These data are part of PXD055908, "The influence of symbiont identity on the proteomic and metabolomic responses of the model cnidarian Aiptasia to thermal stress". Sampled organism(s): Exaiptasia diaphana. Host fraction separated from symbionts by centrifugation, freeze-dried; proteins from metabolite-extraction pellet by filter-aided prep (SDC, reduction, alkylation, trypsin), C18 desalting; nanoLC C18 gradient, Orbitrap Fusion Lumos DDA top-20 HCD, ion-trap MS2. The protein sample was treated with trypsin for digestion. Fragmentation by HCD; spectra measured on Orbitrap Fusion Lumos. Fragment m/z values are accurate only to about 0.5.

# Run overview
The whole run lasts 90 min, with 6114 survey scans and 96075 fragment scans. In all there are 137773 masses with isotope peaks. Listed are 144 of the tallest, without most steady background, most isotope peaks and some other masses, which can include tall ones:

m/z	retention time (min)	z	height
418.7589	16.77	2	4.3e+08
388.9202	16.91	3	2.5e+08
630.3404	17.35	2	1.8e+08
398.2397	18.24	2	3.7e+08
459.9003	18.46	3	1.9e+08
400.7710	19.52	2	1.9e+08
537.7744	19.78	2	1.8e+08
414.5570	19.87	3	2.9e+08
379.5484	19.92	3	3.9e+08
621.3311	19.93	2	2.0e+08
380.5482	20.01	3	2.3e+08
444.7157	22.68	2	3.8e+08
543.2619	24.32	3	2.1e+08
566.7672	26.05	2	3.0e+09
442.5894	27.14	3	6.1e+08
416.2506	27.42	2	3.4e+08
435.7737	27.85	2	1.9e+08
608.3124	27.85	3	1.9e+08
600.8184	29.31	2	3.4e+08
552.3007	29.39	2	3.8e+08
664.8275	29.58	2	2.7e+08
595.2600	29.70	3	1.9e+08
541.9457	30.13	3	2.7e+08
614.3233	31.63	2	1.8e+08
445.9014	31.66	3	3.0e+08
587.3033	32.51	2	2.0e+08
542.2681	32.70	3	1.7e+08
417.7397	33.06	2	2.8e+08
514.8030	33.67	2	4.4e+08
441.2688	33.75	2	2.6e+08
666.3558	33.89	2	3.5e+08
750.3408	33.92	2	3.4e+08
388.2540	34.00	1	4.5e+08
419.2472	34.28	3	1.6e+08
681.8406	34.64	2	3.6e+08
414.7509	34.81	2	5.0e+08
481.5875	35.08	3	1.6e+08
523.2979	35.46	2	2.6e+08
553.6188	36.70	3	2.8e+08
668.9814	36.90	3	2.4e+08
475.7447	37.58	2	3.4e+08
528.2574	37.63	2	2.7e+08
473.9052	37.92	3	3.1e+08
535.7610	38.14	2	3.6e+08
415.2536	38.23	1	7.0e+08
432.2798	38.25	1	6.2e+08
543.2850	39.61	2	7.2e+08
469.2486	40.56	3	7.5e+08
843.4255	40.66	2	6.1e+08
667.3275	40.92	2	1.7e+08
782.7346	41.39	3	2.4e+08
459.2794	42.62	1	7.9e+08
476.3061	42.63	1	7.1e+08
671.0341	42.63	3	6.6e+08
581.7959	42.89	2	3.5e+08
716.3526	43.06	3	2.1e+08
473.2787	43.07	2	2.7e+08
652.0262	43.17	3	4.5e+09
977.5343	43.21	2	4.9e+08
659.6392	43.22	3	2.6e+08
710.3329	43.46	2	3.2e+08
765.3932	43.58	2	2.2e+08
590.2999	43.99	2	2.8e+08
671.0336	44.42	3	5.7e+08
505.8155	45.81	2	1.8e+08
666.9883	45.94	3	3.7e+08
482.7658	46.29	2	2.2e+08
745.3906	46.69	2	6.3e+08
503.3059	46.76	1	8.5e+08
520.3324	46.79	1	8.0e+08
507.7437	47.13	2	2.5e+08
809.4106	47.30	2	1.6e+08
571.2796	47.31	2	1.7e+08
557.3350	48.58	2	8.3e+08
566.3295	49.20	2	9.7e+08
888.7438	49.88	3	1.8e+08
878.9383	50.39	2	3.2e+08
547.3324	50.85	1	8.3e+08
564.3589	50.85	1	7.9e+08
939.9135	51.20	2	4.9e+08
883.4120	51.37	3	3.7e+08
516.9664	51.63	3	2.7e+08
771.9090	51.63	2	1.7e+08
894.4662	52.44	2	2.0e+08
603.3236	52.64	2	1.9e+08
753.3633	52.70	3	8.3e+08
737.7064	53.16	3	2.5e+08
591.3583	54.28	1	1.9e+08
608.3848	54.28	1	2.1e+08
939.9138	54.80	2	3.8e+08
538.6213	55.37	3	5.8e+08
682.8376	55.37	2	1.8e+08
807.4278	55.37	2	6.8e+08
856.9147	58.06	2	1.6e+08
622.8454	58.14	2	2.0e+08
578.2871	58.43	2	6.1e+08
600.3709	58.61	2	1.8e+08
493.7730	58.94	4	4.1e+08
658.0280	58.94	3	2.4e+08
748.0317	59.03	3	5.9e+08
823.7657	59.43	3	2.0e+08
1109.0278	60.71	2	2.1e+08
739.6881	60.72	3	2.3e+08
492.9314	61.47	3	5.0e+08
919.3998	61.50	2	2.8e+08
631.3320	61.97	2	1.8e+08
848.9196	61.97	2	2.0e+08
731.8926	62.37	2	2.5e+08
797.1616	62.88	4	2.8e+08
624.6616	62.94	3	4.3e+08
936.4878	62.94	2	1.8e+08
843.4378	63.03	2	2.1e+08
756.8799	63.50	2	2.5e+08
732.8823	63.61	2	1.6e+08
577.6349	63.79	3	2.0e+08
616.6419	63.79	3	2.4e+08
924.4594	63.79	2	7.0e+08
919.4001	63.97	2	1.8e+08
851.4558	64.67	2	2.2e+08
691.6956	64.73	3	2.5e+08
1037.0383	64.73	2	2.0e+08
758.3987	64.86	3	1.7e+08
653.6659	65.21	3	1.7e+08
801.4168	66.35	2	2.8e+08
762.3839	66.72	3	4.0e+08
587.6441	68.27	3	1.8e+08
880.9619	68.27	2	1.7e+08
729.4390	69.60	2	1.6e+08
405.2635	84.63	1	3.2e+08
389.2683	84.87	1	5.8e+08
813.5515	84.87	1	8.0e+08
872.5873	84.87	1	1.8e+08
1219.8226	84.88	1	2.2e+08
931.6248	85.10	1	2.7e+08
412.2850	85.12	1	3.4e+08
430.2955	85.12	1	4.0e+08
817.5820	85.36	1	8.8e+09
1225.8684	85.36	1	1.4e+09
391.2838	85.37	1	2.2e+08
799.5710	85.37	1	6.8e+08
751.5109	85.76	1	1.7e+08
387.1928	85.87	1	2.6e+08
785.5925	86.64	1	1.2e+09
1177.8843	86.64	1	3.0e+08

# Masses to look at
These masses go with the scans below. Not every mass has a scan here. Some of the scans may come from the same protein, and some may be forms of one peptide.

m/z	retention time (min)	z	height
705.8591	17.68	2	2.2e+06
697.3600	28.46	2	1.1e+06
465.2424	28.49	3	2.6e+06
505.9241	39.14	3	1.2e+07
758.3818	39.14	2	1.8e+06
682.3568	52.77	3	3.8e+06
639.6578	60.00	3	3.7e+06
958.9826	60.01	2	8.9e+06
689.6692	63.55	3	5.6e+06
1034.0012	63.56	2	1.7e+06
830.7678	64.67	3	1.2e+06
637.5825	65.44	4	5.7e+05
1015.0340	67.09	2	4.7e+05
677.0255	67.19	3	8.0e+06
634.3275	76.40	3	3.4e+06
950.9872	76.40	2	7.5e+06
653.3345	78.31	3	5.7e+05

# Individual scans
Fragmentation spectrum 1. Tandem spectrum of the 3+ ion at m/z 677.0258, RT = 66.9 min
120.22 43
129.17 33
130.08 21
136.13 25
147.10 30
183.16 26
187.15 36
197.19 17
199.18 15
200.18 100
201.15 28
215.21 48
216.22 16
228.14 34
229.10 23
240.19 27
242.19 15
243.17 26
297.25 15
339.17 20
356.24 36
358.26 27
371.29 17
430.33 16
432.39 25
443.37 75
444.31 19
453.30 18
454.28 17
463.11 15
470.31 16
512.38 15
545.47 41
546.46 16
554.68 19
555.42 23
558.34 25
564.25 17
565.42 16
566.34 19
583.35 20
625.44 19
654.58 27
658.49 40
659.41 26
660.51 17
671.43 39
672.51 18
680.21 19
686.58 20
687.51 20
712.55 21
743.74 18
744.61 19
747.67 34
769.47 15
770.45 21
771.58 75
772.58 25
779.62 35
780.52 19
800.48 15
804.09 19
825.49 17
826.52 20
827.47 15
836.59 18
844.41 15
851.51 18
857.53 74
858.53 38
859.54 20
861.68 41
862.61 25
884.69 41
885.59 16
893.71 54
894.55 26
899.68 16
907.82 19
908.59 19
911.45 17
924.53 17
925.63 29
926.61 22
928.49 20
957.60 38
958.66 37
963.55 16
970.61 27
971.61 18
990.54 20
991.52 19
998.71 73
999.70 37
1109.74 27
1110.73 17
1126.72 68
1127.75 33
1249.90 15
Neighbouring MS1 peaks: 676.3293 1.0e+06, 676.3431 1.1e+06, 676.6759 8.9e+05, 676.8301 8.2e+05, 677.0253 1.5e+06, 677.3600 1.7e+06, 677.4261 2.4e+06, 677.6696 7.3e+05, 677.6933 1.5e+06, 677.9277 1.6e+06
Best candidate: LTNNDIEQMISVLDPAKK (very strong)
From: EF-hand domain-containing protein (A0A913YXA9)
Explained peaks: y1 (147.10), y4 (443.37), y7 (770.45), y8 (857.53), y9 (970.61), b2 (215.21), b7 (800.48), b8 (928.49), y1-H2O (129.17), b2-H2O (197.19), b8-NH3 (911.45), a2 (187.15), y5 or b5 (558.34), y6 or b6 (671.43), y12++ or b12++ (680.21), y4 M+1 (444.31), y8 M+1 (858.53), y9 M+1 (971.61)

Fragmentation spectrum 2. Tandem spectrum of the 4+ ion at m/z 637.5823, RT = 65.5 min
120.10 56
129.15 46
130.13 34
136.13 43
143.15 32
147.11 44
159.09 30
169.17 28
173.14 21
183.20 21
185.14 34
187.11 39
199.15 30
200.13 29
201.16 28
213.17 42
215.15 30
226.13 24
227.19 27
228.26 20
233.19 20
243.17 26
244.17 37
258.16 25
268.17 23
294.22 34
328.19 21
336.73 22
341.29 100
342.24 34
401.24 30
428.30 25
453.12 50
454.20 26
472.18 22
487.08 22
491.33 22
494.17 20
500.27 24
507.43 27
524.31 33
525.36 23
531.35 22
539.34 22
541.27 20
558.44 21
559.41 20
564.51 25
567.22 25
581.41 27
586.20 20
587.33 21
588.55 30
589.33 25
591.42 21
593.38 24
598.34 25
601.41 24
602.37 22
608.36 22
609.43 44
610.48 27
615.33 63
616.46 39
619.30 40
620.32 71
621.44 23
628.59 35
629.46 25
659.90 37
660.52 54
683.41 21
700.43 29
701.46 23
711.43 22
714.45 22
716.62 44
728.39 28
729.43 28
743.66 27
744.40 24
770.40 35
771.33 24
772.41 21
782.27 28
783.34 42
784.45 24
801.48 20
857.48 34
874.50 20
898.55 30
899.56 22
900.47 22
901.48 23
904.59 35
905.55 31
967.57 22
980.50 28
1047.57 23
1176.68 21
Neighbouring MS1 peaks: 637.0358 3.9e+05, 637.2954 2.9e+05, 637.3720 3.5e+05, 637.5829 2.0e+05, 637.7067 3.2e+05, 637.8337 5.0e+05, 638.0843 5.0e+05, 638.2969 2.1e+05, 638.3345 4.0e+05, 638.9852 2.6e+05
Best candidate: (+57.02)-LTNNDIEQMISVLDPAKKGEFK (weak); or LTNND(+57.02)IEQMISVLDPAKKGEFK (very weak)
From: EF-hand domain-containing protein (A0A913YXA9), if the peptide is right
Explained peaks, assuming the first: y1 (147.11), y2 (294.22), y5 (608.36), y8 (904.59), y12++ (659.90), y13++ (716.62), y14++ (782.27), b4 (500.27), b5 (615.33), b6 (728.39), b7 (857.48), y1-H2O (129.15), b5-NH3 (598.34), a1 (143.15), a2 (244.17), a5 (587.33), a6 (700.43), Imm-F (120.10)

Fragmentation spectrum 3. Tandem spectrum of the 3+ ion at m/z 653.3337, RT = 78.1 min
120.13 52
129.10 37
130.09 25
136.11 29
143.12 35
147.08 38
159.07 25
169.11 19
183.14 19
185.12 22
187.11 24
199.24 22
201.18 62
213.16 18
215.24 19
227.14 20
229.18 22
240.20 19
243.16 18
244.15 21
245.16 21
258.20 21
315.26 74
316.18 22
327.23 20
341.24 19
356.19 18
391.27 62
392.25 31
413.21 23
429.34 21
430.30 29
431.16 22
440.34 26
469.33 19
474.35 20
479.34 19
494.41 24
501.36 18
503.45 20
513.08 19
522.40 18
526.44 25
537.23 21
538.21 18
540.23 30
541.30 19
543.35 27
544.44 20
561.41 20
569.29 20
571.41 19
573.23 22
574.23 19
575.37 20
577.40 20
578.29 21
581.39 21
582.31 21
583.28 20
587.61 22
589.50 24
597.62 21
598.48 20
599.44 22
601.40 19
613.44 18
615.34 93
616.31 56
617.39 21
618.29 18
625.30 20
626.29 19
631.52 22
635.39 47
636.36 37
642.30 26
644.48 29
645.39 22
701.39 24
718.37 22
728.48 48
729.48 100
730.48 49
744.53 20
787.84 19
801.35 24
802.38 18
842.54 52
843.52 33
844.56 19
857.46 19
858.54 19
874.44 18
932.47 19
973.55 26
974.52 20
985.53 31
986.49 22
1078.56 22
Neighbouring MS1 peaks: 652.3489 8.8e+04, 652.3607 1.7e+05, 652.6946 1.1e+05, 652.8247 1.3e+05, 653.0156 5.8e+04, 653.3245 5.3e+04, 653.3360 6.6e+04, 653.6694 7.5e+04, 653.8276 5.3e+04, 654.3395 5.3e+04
Best candidate: (+57.02)-LTNNDIEQMISVLDPAK (very weak); or LTNND(+57.02)IEQMISVLDPAK (very weak)
From: EF-hand domain-containing protein (A0A913YXA9), if the peptide is right
Explained peaks, assuming the first: y1 (147.08), y3 (315.26), y4 (430.30), y5 (543.35), y7 (729.48), y8 (842.54), y9 (973.55), b6 (728.48), b7 (857.46), b8 (985.53), y1-H2O (129.10), y2-NH3 (201.18), a1 (143.12), b5 or b10++ (615.34), y7 M+1 (730.48), y8 M+1 (843.52), y9 M+1 (974.52), b8 M+1 (986.49)

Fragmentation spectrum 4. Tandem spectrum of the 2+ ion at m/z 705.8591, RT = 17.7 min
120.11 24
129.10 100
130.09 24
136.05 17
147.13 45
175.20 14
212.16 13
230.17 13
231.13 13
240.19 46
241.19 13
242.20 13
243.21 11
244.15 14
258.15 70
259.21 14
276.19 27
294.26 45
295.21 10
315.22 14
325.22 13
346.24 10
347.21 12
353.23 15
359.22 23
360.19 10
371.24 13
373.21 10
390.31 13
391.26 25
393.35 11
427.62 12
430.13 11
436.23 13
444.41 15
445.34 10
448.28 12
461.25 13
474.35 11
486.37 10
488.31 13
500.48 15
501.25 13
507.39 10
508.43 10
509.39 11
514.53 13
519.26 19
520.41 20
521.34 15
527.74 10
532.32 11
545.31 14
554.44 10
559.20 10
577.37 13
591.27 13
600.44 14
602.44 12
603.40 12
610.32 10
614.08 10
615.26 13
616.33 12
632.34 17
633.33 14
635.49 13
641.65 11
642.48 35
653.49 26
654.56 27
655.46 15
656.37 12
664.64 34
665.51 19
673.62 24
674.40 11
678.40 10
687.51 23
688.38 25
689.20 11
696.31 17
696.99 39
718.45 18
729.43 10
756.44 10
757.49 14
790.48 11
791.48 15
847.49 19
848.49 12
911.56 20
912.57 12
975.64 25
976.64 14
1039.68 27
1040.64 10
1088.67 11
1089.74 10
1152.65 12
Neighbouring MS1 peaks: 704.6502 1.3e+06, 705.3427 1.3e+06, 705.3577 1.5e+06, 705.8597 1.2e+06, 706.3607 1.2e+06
Best candidate: EQIKEM(+15.99)NQVFK at M+1 (very strong)
From: EF-hand domain-containing protein (A0A913YXA9)
Explained peaks: y1 (147.13), y2 (294.26), y3 (393.35), y5 (635.49), y7 (911.56), y8 (1039.68), y9 (1152.65), b2 (258.15), b3 (371.24), y1-H2O (129.10), y2-H2O (276.19), b2-H2O (240.19), b3-H2O (353.23), b5-H2O (610.32), b6-H2O (757.49), a2 (230.17), Imm-F (120.11), y7 M+1 (912.57), y8 M+1 (1040.64)

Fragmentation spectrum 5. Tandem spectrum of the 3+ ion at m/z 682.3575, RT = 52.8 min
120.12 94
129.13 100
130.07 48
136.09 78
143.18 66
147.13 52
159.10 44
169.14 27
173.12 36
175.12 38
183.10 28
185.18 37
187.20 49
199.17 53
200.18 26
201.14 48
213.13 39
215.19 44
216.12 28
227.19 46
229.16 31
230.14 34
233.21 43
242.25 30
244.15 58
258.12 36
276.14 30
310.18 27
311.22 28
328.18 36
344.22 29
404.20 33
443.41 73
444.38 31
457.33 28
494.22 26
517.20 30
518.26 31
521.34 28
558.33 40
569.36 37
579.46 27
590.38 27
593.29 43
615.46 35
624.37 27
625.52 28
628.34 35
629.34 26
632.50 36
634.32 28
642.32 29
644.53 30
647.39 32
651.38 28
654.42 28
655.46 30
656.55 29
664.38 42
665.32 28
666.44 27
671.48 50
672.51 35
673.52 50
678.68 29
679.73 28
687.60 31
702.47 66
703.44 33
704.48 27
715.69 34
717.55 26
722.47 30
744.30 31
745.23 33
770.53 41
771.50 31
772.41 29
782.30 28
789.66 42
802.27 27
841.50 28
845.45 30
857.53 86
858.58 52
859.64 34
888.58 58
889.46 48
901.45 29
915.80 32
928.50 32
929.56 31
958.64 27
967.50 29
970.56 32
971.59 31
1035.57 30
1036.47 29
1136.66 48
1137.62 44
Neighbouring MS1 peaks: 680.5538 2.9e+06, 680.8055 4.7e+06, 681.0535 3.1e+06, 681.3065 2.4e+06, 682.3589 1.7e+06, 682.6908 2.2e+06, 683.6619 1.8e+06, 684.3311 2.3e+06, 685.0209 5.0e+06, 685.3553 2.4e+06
Relative to scan 1, this peptide measures about 16.00 Da heavier. The peaks in common include that scan's b2, b8, y1, y4, y7, y8 and y9.
Best candidate: LTNNDIEQM(+15.99)ISVLDPAKK (very strong)
From: EF-hand domain-containing protein (A0A913YXA9)
Explained peaks: y1 (147.13), y4 (443.41), y6 (671.48), y7 (770.53), y8 (857.53), y9 (970.56), b2 (215.19), b8 (928.50), y1-H2O (129.13), b3-H2O (311.22), b15-H2O++ (841.50), a2 (187.20), b5 or y5 (558.33), b6-NH3 or y6-NH3 (654.42), b13++ or y13++ (744.30), y14++ or b14++ (802.27), y8 M+1 (858.58)

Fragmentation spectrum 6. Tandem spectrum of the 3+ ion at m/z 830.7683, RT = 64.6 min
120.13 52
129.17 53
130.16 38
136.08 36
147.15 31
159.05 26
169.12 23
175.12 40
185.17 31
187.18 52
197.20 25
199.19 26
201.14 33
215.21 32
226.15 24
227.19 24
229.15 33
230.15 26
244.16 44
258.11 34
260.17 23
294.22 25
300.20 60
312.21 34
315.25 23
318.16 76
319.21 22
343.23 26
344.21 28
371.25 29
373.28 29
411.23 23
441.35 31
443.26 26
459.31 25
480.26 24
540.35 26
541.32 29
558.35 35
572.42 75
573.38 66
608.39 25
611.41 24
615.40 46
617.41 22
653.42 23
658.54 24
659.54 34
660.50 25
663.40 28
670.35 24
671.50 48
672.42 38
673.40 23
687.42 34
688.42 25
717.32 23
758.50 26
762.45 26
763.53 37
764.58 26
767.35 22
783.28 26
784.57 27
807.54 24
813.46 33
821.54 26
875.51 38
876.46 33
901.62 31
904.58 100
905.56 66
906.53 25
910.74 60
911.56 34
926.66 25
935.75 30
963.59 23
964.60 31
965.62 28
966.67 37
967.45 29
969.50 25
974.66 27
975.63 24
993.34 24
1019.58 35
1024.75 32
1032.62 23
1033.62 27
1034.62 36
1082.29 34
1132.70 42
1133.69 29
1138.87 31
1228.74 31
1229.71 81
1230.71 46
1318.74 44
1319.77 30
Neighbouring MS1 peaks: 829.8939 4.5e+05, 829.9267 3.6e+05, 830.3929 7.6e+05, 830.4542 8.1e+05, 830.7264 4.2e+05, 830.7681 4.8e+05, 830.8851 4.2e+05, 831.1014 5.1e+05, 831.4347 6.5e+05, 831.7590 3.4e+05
Compared with scan 1, this peptide measures about 461.23 Da heavier. The peaks in common include scan 1's b2 and y1. Moved by the same mass: scan 1's y4 to 904.58 (y8 here), y8 to 1318.74 (y12 here).
Best candidate: LTNNDIEQMISVLDPAKKGEFK (very strong)
From: EF-hand domain-containing protein (A0A913YXA9)
Explained peaks: y1 (147.15), y2 (294.22), y4 (480.26), y5 (608.39), y7 (807.54), y8 (904.58), y9 (1019.58), y10 (1132.70), y12 (1318.74), y16++ (910.74), y18++ (1024.75), y20++ (1138.87), b2 (215.21), b4 (443.26), b5 (558.35), b19++ (1034.62), y1-H2O (129.17), b2-H2O (197.20), b5-H2O (540.35), b5-NH3 (541.32), b6-H2O (653.42), a2 (187.18), Imm-F (120.13), y8 M+1 (905.56), y10 M+1 (1133.69), y12 M+1 (1319.77)

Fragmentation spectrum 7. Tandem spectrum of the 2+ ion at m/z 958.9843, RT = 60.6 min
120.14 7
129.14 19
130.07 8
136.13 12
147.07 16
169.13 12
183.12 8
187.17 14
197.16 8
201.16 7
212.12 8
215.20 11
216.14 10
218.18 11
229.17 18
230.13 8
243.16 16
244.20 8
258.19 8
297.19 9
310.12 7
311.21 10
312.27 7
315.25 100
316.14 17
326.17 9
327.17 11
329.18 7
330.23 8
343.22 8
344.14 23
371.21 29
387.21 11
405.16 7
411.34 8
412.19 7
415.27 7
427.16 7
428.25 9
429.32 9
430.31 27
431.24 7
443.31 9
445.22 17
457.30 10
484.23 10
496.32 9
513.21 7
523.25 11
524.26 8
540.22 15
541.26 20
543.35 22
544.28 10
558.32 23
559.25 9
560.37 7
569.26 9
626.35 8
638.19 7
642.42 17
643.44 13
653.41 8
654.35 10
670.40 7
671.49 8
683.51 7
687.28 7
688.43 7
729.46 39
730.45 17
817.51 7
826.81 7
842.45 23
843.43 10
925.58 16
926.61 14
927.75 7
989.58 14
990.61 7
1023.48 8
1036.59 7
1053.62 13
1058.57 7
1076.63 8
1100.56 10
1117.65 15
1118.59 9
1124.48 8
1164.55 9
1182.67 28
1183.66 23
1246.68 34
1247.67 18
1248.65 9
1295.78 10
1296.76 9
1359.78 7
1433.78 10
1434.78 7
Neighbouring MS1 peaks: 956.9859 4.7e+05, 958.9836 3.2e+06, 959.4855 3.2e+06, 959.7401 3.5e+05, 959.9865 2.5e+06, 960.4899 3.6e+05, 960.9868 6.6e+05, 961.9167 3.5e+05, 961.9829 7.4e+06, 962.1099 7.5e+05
Compared with scan 5, this peptide measures about 128.10 Da lighter. The peaks in common include scan 5's b2 and y1. Moved by the same mass: scan 5's y4 to 315.25 (y3 here), y6 to 543.35 (y5 here), y7 to 642.42 (y6 here), y8 to 729.46 (y7 here), y9 to 842.45 (y8 here).
Best candidate: LTNNDIEQM(+15.99)ISVLDPAK (very strong)
From: EF-hand domain-containing protein (A0A913YXA9)
Explained peaks: y1 (147.07), y2 (218.18), y3 (315.25), y4 (430.31), y5 (543.35), y6 (642.42), y7 (729.46), y8 (842.45), y9 (989.58), y10 (1117.65), y11 (1246.68), y12 (1359.78), b2 (215.20), b3 (329.18), b4 (443.31), b5 (558.32), y1-H2O (129.14), y2-NH3 (201.16), y3-H2O (297.19), y10-NH3 (1100.56), b2-H2O (197.16), b3-H2O (311.21), b5-H2O (540.22), b5-NH3 (541.26), b6-H2O (653.41), b6-NH3 (654.35), b9-NH3 (1058.57), a2 (187.17), a4 (415.27), y4 M+1 (431.24), y5 M+1 (544.28), b5 M+1 (559.25), y7 M+1 (730.45), y8 M+1 (843.43), y9 M+1 (990.61), y10 M+1 (1118.59), y11 M+1 (1247.67)

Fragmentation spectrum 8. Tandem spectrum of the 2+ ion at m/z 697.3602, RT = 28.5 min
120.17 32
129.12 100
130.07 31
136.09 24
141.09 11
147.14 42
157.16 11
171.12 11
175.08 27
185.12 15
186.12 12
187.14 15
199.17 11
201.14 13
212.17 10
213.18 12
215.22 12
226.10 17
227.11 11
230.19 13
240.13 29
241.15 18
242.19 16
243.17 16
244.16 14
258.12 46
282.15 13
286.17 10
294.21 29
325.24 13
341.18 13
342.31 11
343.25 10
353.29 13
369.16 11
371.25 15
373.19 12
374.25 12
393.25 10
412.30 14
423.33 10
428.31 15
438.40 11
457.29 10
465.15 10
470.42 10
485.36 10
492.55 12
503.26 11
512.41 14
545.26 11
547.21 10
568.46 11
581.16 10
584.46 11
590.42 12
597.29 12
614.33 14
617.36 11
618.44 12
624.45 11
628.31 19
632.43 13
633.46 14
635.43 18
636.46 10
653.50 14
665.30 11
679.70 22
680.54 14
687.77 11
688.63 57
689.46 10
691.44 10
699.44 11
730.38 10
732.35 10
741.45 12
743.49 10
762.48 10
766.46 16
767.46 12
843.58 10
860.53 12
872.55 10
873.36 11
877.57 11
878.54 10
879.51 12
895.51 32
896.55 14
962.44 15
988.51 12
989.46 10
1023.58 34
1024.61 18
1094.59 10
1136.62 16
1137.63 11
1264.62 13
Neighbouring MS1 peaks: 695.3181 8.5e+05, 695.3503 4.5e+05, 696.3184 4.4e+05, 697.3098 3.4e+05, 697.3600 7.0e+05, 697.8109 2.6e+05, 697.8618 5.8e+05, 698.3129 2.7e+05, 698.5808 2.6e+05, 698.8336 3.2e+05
Best candidate: EQIKEMNQVFK (very strong)
From: EF-hand domain-containing protein (A0A913YXA9)
Explained peaks: y1 (147.14), y2 (294.21), y3 (393.25), y5 (635.43), y6 (766.46), y7 (895.51), y8 (1023.58), y8++ (512.41), y9 (1136.62), y10 (1264.62), b2 (258.12), b3 (371.25), b5 (628.31), b7 (873.36), y1-H2O (129.12), b2-H2O (240.13), b3-H2O (353.29), a2 (230.19), prec-H2O++ (688.63), Imm-F (120.17), y5 M+1 (636.46), y7 M+1 (896.55), y8 M+1 (1024.61), y9 M+1 (1137.63)

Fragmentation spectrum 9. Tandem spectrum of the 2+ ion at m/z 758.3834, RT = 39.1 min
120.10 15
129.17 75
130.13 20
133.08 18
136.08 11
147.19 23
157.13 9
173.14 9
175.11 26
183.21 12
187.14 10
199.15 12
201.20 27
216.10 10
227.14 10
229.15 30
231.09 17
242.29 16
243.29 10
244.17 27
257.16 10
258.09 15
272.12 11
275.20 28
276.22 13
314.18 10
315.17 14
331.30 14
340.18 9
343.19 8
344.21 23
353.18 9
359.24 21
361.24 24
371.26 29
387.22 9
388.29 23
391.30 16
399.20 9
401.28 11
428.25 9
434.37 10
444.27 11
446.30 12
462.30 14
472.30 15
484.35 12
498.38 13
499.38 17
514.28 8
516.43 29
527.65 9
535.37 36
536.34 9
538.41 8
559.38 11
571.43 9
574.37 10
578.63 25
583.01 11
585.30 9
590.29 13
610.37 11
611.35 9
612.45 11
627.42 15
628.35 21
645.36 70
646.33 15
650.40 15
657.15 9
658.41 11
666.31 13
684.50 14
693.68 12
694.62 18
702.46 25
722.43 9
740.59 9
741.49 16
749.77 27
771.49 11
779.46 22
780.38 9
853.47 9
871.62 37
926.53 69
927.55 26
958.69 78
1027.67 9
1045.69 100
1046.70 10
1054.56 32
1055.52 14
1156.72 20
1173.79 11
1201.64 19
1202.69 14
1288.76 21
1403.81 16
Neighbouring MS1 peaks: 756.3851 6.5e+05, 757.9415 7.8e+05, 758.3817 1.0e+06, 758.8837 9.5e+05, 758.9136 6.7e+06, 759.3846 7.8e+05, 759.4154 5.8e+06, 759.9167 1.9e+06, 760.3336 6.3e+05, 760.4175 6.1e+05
Best candidate: KGEFKFEDFVNR (very strong)
From: EF-hand domain-containing protein (A0A913YXA9)
Explained peaks: y1 (175.11), y3 (388.29), y4 (535.37), y5 (650.40), y6 (779.46), y7 (926.53), y8 (1054.56), y9 (1201.64), y11++ (694.62), b3 (315.17), b4 (462.30), b5 (590.29), y1-H2O (157.13), y3-NH3 (371.26), b4-H2O (444.27), Imm-F (120.10), y4 M+1 (536.34), y6 M+1 (780.38), y7 M+1 (927.55), y8 M+1 (1055.52), y9 M+1 (1202.69)

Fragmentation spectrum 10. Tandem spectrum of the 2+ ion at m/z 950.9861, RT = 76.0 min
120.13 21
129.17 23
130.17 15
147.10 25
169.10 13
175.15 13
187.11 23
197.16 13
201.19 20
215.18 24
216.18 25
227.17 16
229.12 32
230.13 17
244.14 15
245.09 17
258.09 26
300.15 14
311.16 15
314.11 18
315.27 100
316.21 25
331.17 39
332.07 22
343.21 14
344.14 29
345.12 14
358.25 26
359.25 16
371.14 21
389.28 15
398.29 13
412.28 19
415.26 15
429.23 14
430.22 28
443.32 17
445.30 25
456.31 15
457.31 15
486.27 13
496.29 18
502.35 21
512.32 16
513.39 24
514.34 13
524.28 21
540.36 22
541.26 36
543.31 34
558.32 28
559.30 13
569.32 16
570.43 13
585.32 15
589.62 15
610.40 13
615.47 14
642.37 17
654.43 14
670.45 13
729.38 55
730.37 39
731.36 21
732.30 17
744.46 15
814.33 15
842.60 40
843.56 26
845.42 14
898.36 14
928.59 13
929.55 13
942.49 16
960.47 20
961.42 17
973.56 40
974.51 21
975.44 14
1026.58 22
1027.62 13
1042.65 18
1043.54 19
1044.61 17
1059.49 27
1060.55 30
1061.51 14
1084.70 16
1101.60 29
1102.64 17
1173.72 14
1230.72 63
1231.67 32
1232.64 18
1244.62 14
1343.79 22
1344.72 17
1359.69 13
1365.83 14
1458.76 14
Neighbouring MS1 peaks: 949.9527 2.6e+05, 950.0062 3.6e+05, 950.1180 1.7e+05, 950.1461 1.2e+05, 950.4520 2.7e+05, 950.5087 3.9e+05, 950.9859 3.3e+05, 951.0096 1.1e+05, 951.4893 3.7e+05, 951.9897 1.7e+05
Relative to scan 7, this peptide measures about 16.00 Da lighter. Recurring here: scan 7's b5, y1, y3, y4, y5, y6, y7 and y8. Shifted by that mass: scan 7's y9 to 973.56, y10 to 1101.60, y11 to 1230.72, y12 to 1343.79.
Best candidate: LTNNDIEQMISVLDPAK (very strong)
From: EF-hand domain-containing protein (A0A913YXA9)
Explained peaks: y1 (147.10), y3 (315.27), y4 (430.22), y5 (543.31), y6 (642.37), y7 (729.38), y8 (842.60), y9 (973.56), y10 (1101.60), y11 (1230.72), y12 (1343.79), y13 (1458.76), b2 (215.18), b4 (443.32), b5 (558.32), b8 (928.59), b9 (1059.49), y1-H2O (129.17), y2-NH3 (201.19), y4-H2O (412.28), b2-H2O (197.16), b3-H2O (311.16), b5-NH3 (541.26), a2 (187.11), a4 (415.26), b5 M+1 (559.30), y8 M+1 (843.56), y9 M+1 (974.51), y10 M+1 (1102.64), y11 M+1 (1231.67), y12 M+1 (1344.72)

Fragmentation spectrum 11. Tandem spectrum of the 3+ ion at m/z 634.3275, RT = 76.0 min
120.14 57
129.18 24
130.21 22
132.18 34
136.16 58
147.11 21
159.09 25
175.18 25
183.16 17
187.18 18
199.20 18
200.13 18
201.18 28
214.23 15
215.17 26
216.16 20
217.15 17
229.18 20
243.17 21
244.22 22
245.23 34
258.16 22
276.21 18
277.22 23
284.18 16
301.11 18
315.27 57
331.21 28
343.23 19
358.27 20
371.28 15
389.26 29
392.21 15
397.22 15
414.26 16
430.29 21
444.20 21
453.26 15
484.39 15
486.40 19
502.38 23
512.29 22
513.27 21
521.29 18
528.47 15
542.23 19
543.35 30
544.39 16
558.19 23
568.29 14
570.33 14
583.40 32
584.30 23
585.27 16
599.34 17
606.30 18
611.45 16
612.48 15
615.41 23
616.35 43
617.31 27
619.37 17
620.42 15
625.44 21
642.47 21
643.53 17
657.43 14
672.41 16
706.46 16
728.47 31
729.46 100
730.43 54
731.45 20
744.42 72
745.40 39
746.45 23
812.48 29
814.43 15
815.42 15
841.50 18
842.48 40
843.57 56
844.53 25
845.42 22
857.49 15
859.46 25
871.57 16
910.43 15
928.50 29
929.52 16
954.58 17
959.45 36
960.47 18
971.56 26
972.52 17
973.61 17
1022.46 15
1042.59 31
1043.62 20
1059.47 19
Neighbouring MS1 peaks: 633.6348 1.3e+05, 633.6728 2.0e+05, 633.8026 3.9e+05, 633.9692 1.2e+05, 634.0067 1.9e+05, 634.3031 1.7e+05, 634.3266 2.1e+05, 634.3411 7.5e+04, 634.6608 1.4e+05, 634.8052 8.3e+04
The same neutral mass as scan 10, in a different charge state and at about the same time. Recurring here: scan 10's b8, b9, y1, y3, y4, y5, y6 and y7.
Best candidate: LTNNDIEQMISVLDPAK (very strong)
From: EF-hand domain-containing protein (A0A913YXA9)
Explained peaks: y1 (147.11), y3 (315.27), y4 (430.29), y5 (543.35), y6 (642.47), y7 (729.46), y12++ (672.41), b2 (215.17), b5 (558.19), b8 (928.50), b9 (1059.47), y1-H2O (129.18), y2-NH3 (201.18), a2 (187.18), b15++ or y8 (842.48), y7 M+1 (730.43), b8 M+1 (929.52)

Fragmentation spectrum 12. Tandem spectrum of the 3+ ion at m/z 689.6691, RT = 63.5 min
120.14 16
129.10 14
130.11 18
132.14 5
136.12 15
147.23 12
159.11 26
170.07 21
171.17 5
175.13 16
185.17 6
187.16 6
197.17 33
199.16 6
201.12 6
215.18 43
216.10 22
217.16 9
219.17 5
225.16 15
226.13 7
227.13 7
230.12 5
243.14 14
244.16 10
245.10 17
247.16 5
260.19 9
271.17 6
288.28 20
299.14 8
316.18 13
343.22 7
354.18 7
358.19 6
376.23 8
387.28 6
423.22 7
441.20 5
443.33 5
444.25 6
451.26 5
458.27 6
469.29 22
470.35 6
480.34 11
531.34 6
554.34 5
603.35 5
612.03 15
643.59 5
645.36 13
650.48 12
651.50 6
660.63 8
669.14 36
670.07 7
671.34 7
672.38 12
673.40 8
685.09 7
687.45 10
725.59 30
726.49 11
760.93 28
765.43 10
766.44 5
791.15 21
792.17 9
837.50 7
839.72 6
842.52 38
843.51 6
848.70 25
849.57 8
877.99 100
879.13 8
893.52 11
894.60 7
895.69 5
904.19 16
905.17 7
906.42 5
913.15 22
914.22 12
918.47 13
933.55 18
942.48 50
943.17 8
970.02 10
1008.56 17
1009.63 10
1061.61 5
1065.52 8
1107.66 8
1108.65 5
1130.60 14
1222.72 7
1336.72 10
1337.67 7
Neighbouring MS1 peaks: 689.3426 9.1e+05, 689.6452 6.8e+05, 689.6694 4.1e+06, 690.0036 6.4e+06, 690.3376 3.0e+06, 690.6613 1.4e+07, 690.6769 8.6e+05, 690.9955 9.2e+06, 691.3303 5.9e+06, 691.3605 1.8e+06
Best candidate: ELEDMINDVDKDGLGYIK (very strong)
From: EF-hand domain-containing protein (A0A913YXA9)
Explained peaks: y1 (147.23), y2 (260.19), y3 (423.22), y4 (480.34), y6 (650.48), y7 (765.43), y8 (893.52), y9 (1008.56), y10 (1107.66), y10++ (554.34), y11 (1222.72), y11++ (612.03), y12 (1336.72), y12++ (669.14), y13++ (725.59), y14++ (791.15), y15++ (848.70), y16++ (913.15), b2 (243.14), y1-H2O (129.10), y1-NH3 (130.11), b2-H2O (225.16), b3-H2O (354.18), b4-H2O (469.29), b8-H2O (942.48), a2 (215.18), Imm-Y (136.12), b4-H2O M+1 (470.35), y6 M+1 (651.50), y7 M+1 (766.44), y8 M+1 (894.60), y9 M+1 (1009.63), y10 M+1 (1108.65), y12 M+1 (1337.67)

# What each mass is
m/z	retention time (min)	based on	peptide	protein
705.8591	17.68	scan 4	EQIKEM(+15.99)NQVFK at M+1	EF-hand domain-containing protein (A0A913YXA9)
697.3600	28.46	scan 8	EQIKEMNQVFK	EF-hand domain-containing protein (A0A913YXA9)
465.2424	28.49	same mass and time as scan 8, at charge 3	EQIKEMNQVFK	EF-hand domain-containing protein (A0A913YXA9)
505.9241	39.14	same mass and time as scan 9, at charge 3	KGEFKFEDFVNR	EF-hand domain-containing protein (A0A913YXA9)
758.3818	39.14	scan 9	KGEFKFEDFVNR	EF-hand domain-containing protein (A0A913YXA9)
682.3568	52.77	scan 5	LTNNDIEQM(+15.99)ISVLDPAKK	EF-hand domain-containing protein (A0A913YXA9)
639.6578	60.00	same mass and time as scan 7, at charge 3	LTNNDIEQM(+15.99)ISVLDPAK	EF-hand domain-containing protein (A0A913YXA9)
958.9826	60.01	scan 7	LTNNDIEQM(+15.99)ISVLDPAK	EF-hand domain-containing protein (A0A913YXA9)
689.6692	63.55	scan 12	ELEDMINDVDKDGLGYIK	EF-hand domain-containing protein (A0A913YXA9)
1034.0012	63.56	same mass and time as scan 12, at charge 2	ELEDMINDVDKDGLGYIK	EF-hand domain-containing protein (A0A913YXA9)
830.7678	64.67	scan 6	LTNNDIEQMISVLDPAKKGEFK	EF-hand domain-containing protein (A0A913YXA9)
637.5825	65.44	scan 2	(+57.02)-LTNNDIEQMISVLDPAKKGEFK (only a guess)	EF-hand domain-containing protein (A0A913YXA9), if the peptide is right
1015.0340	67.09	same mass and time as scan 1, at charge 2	LTNNDIEQMISVLDPAKK	EF-hand domain-containing protein (A0A913YXA9)
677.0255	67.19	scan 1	LTNNDIEQMISVLDPAKK	EF-hand domain-containing protein (A0A913YXA9)
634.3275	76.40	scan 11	LTNNDIEQMISVLDPAK	EF-hand domain-containing protein (A0A913YXA9)
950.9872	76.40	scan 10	LTNNDIEQMISVLDPAK	EF-hand domain-containing protein (A0A913YXA9)
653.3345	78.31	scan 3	(+57.02)-LTNNDIEQMISVLDPAK (only a guess)	EF-hand domain-containing protein (A0A913YXA9), if the peptide is right

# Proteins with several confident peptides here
- Scans 1, 4, 5, 6, 7, 8, 9, 10, 11 and 12: 6 peptides of EF-hand domain-containing protein (A0A913YXA9). These scans cover residues 120-148, 159-169 and 199-216 of its 297 residues. Scans 2 and 3 may belong here too.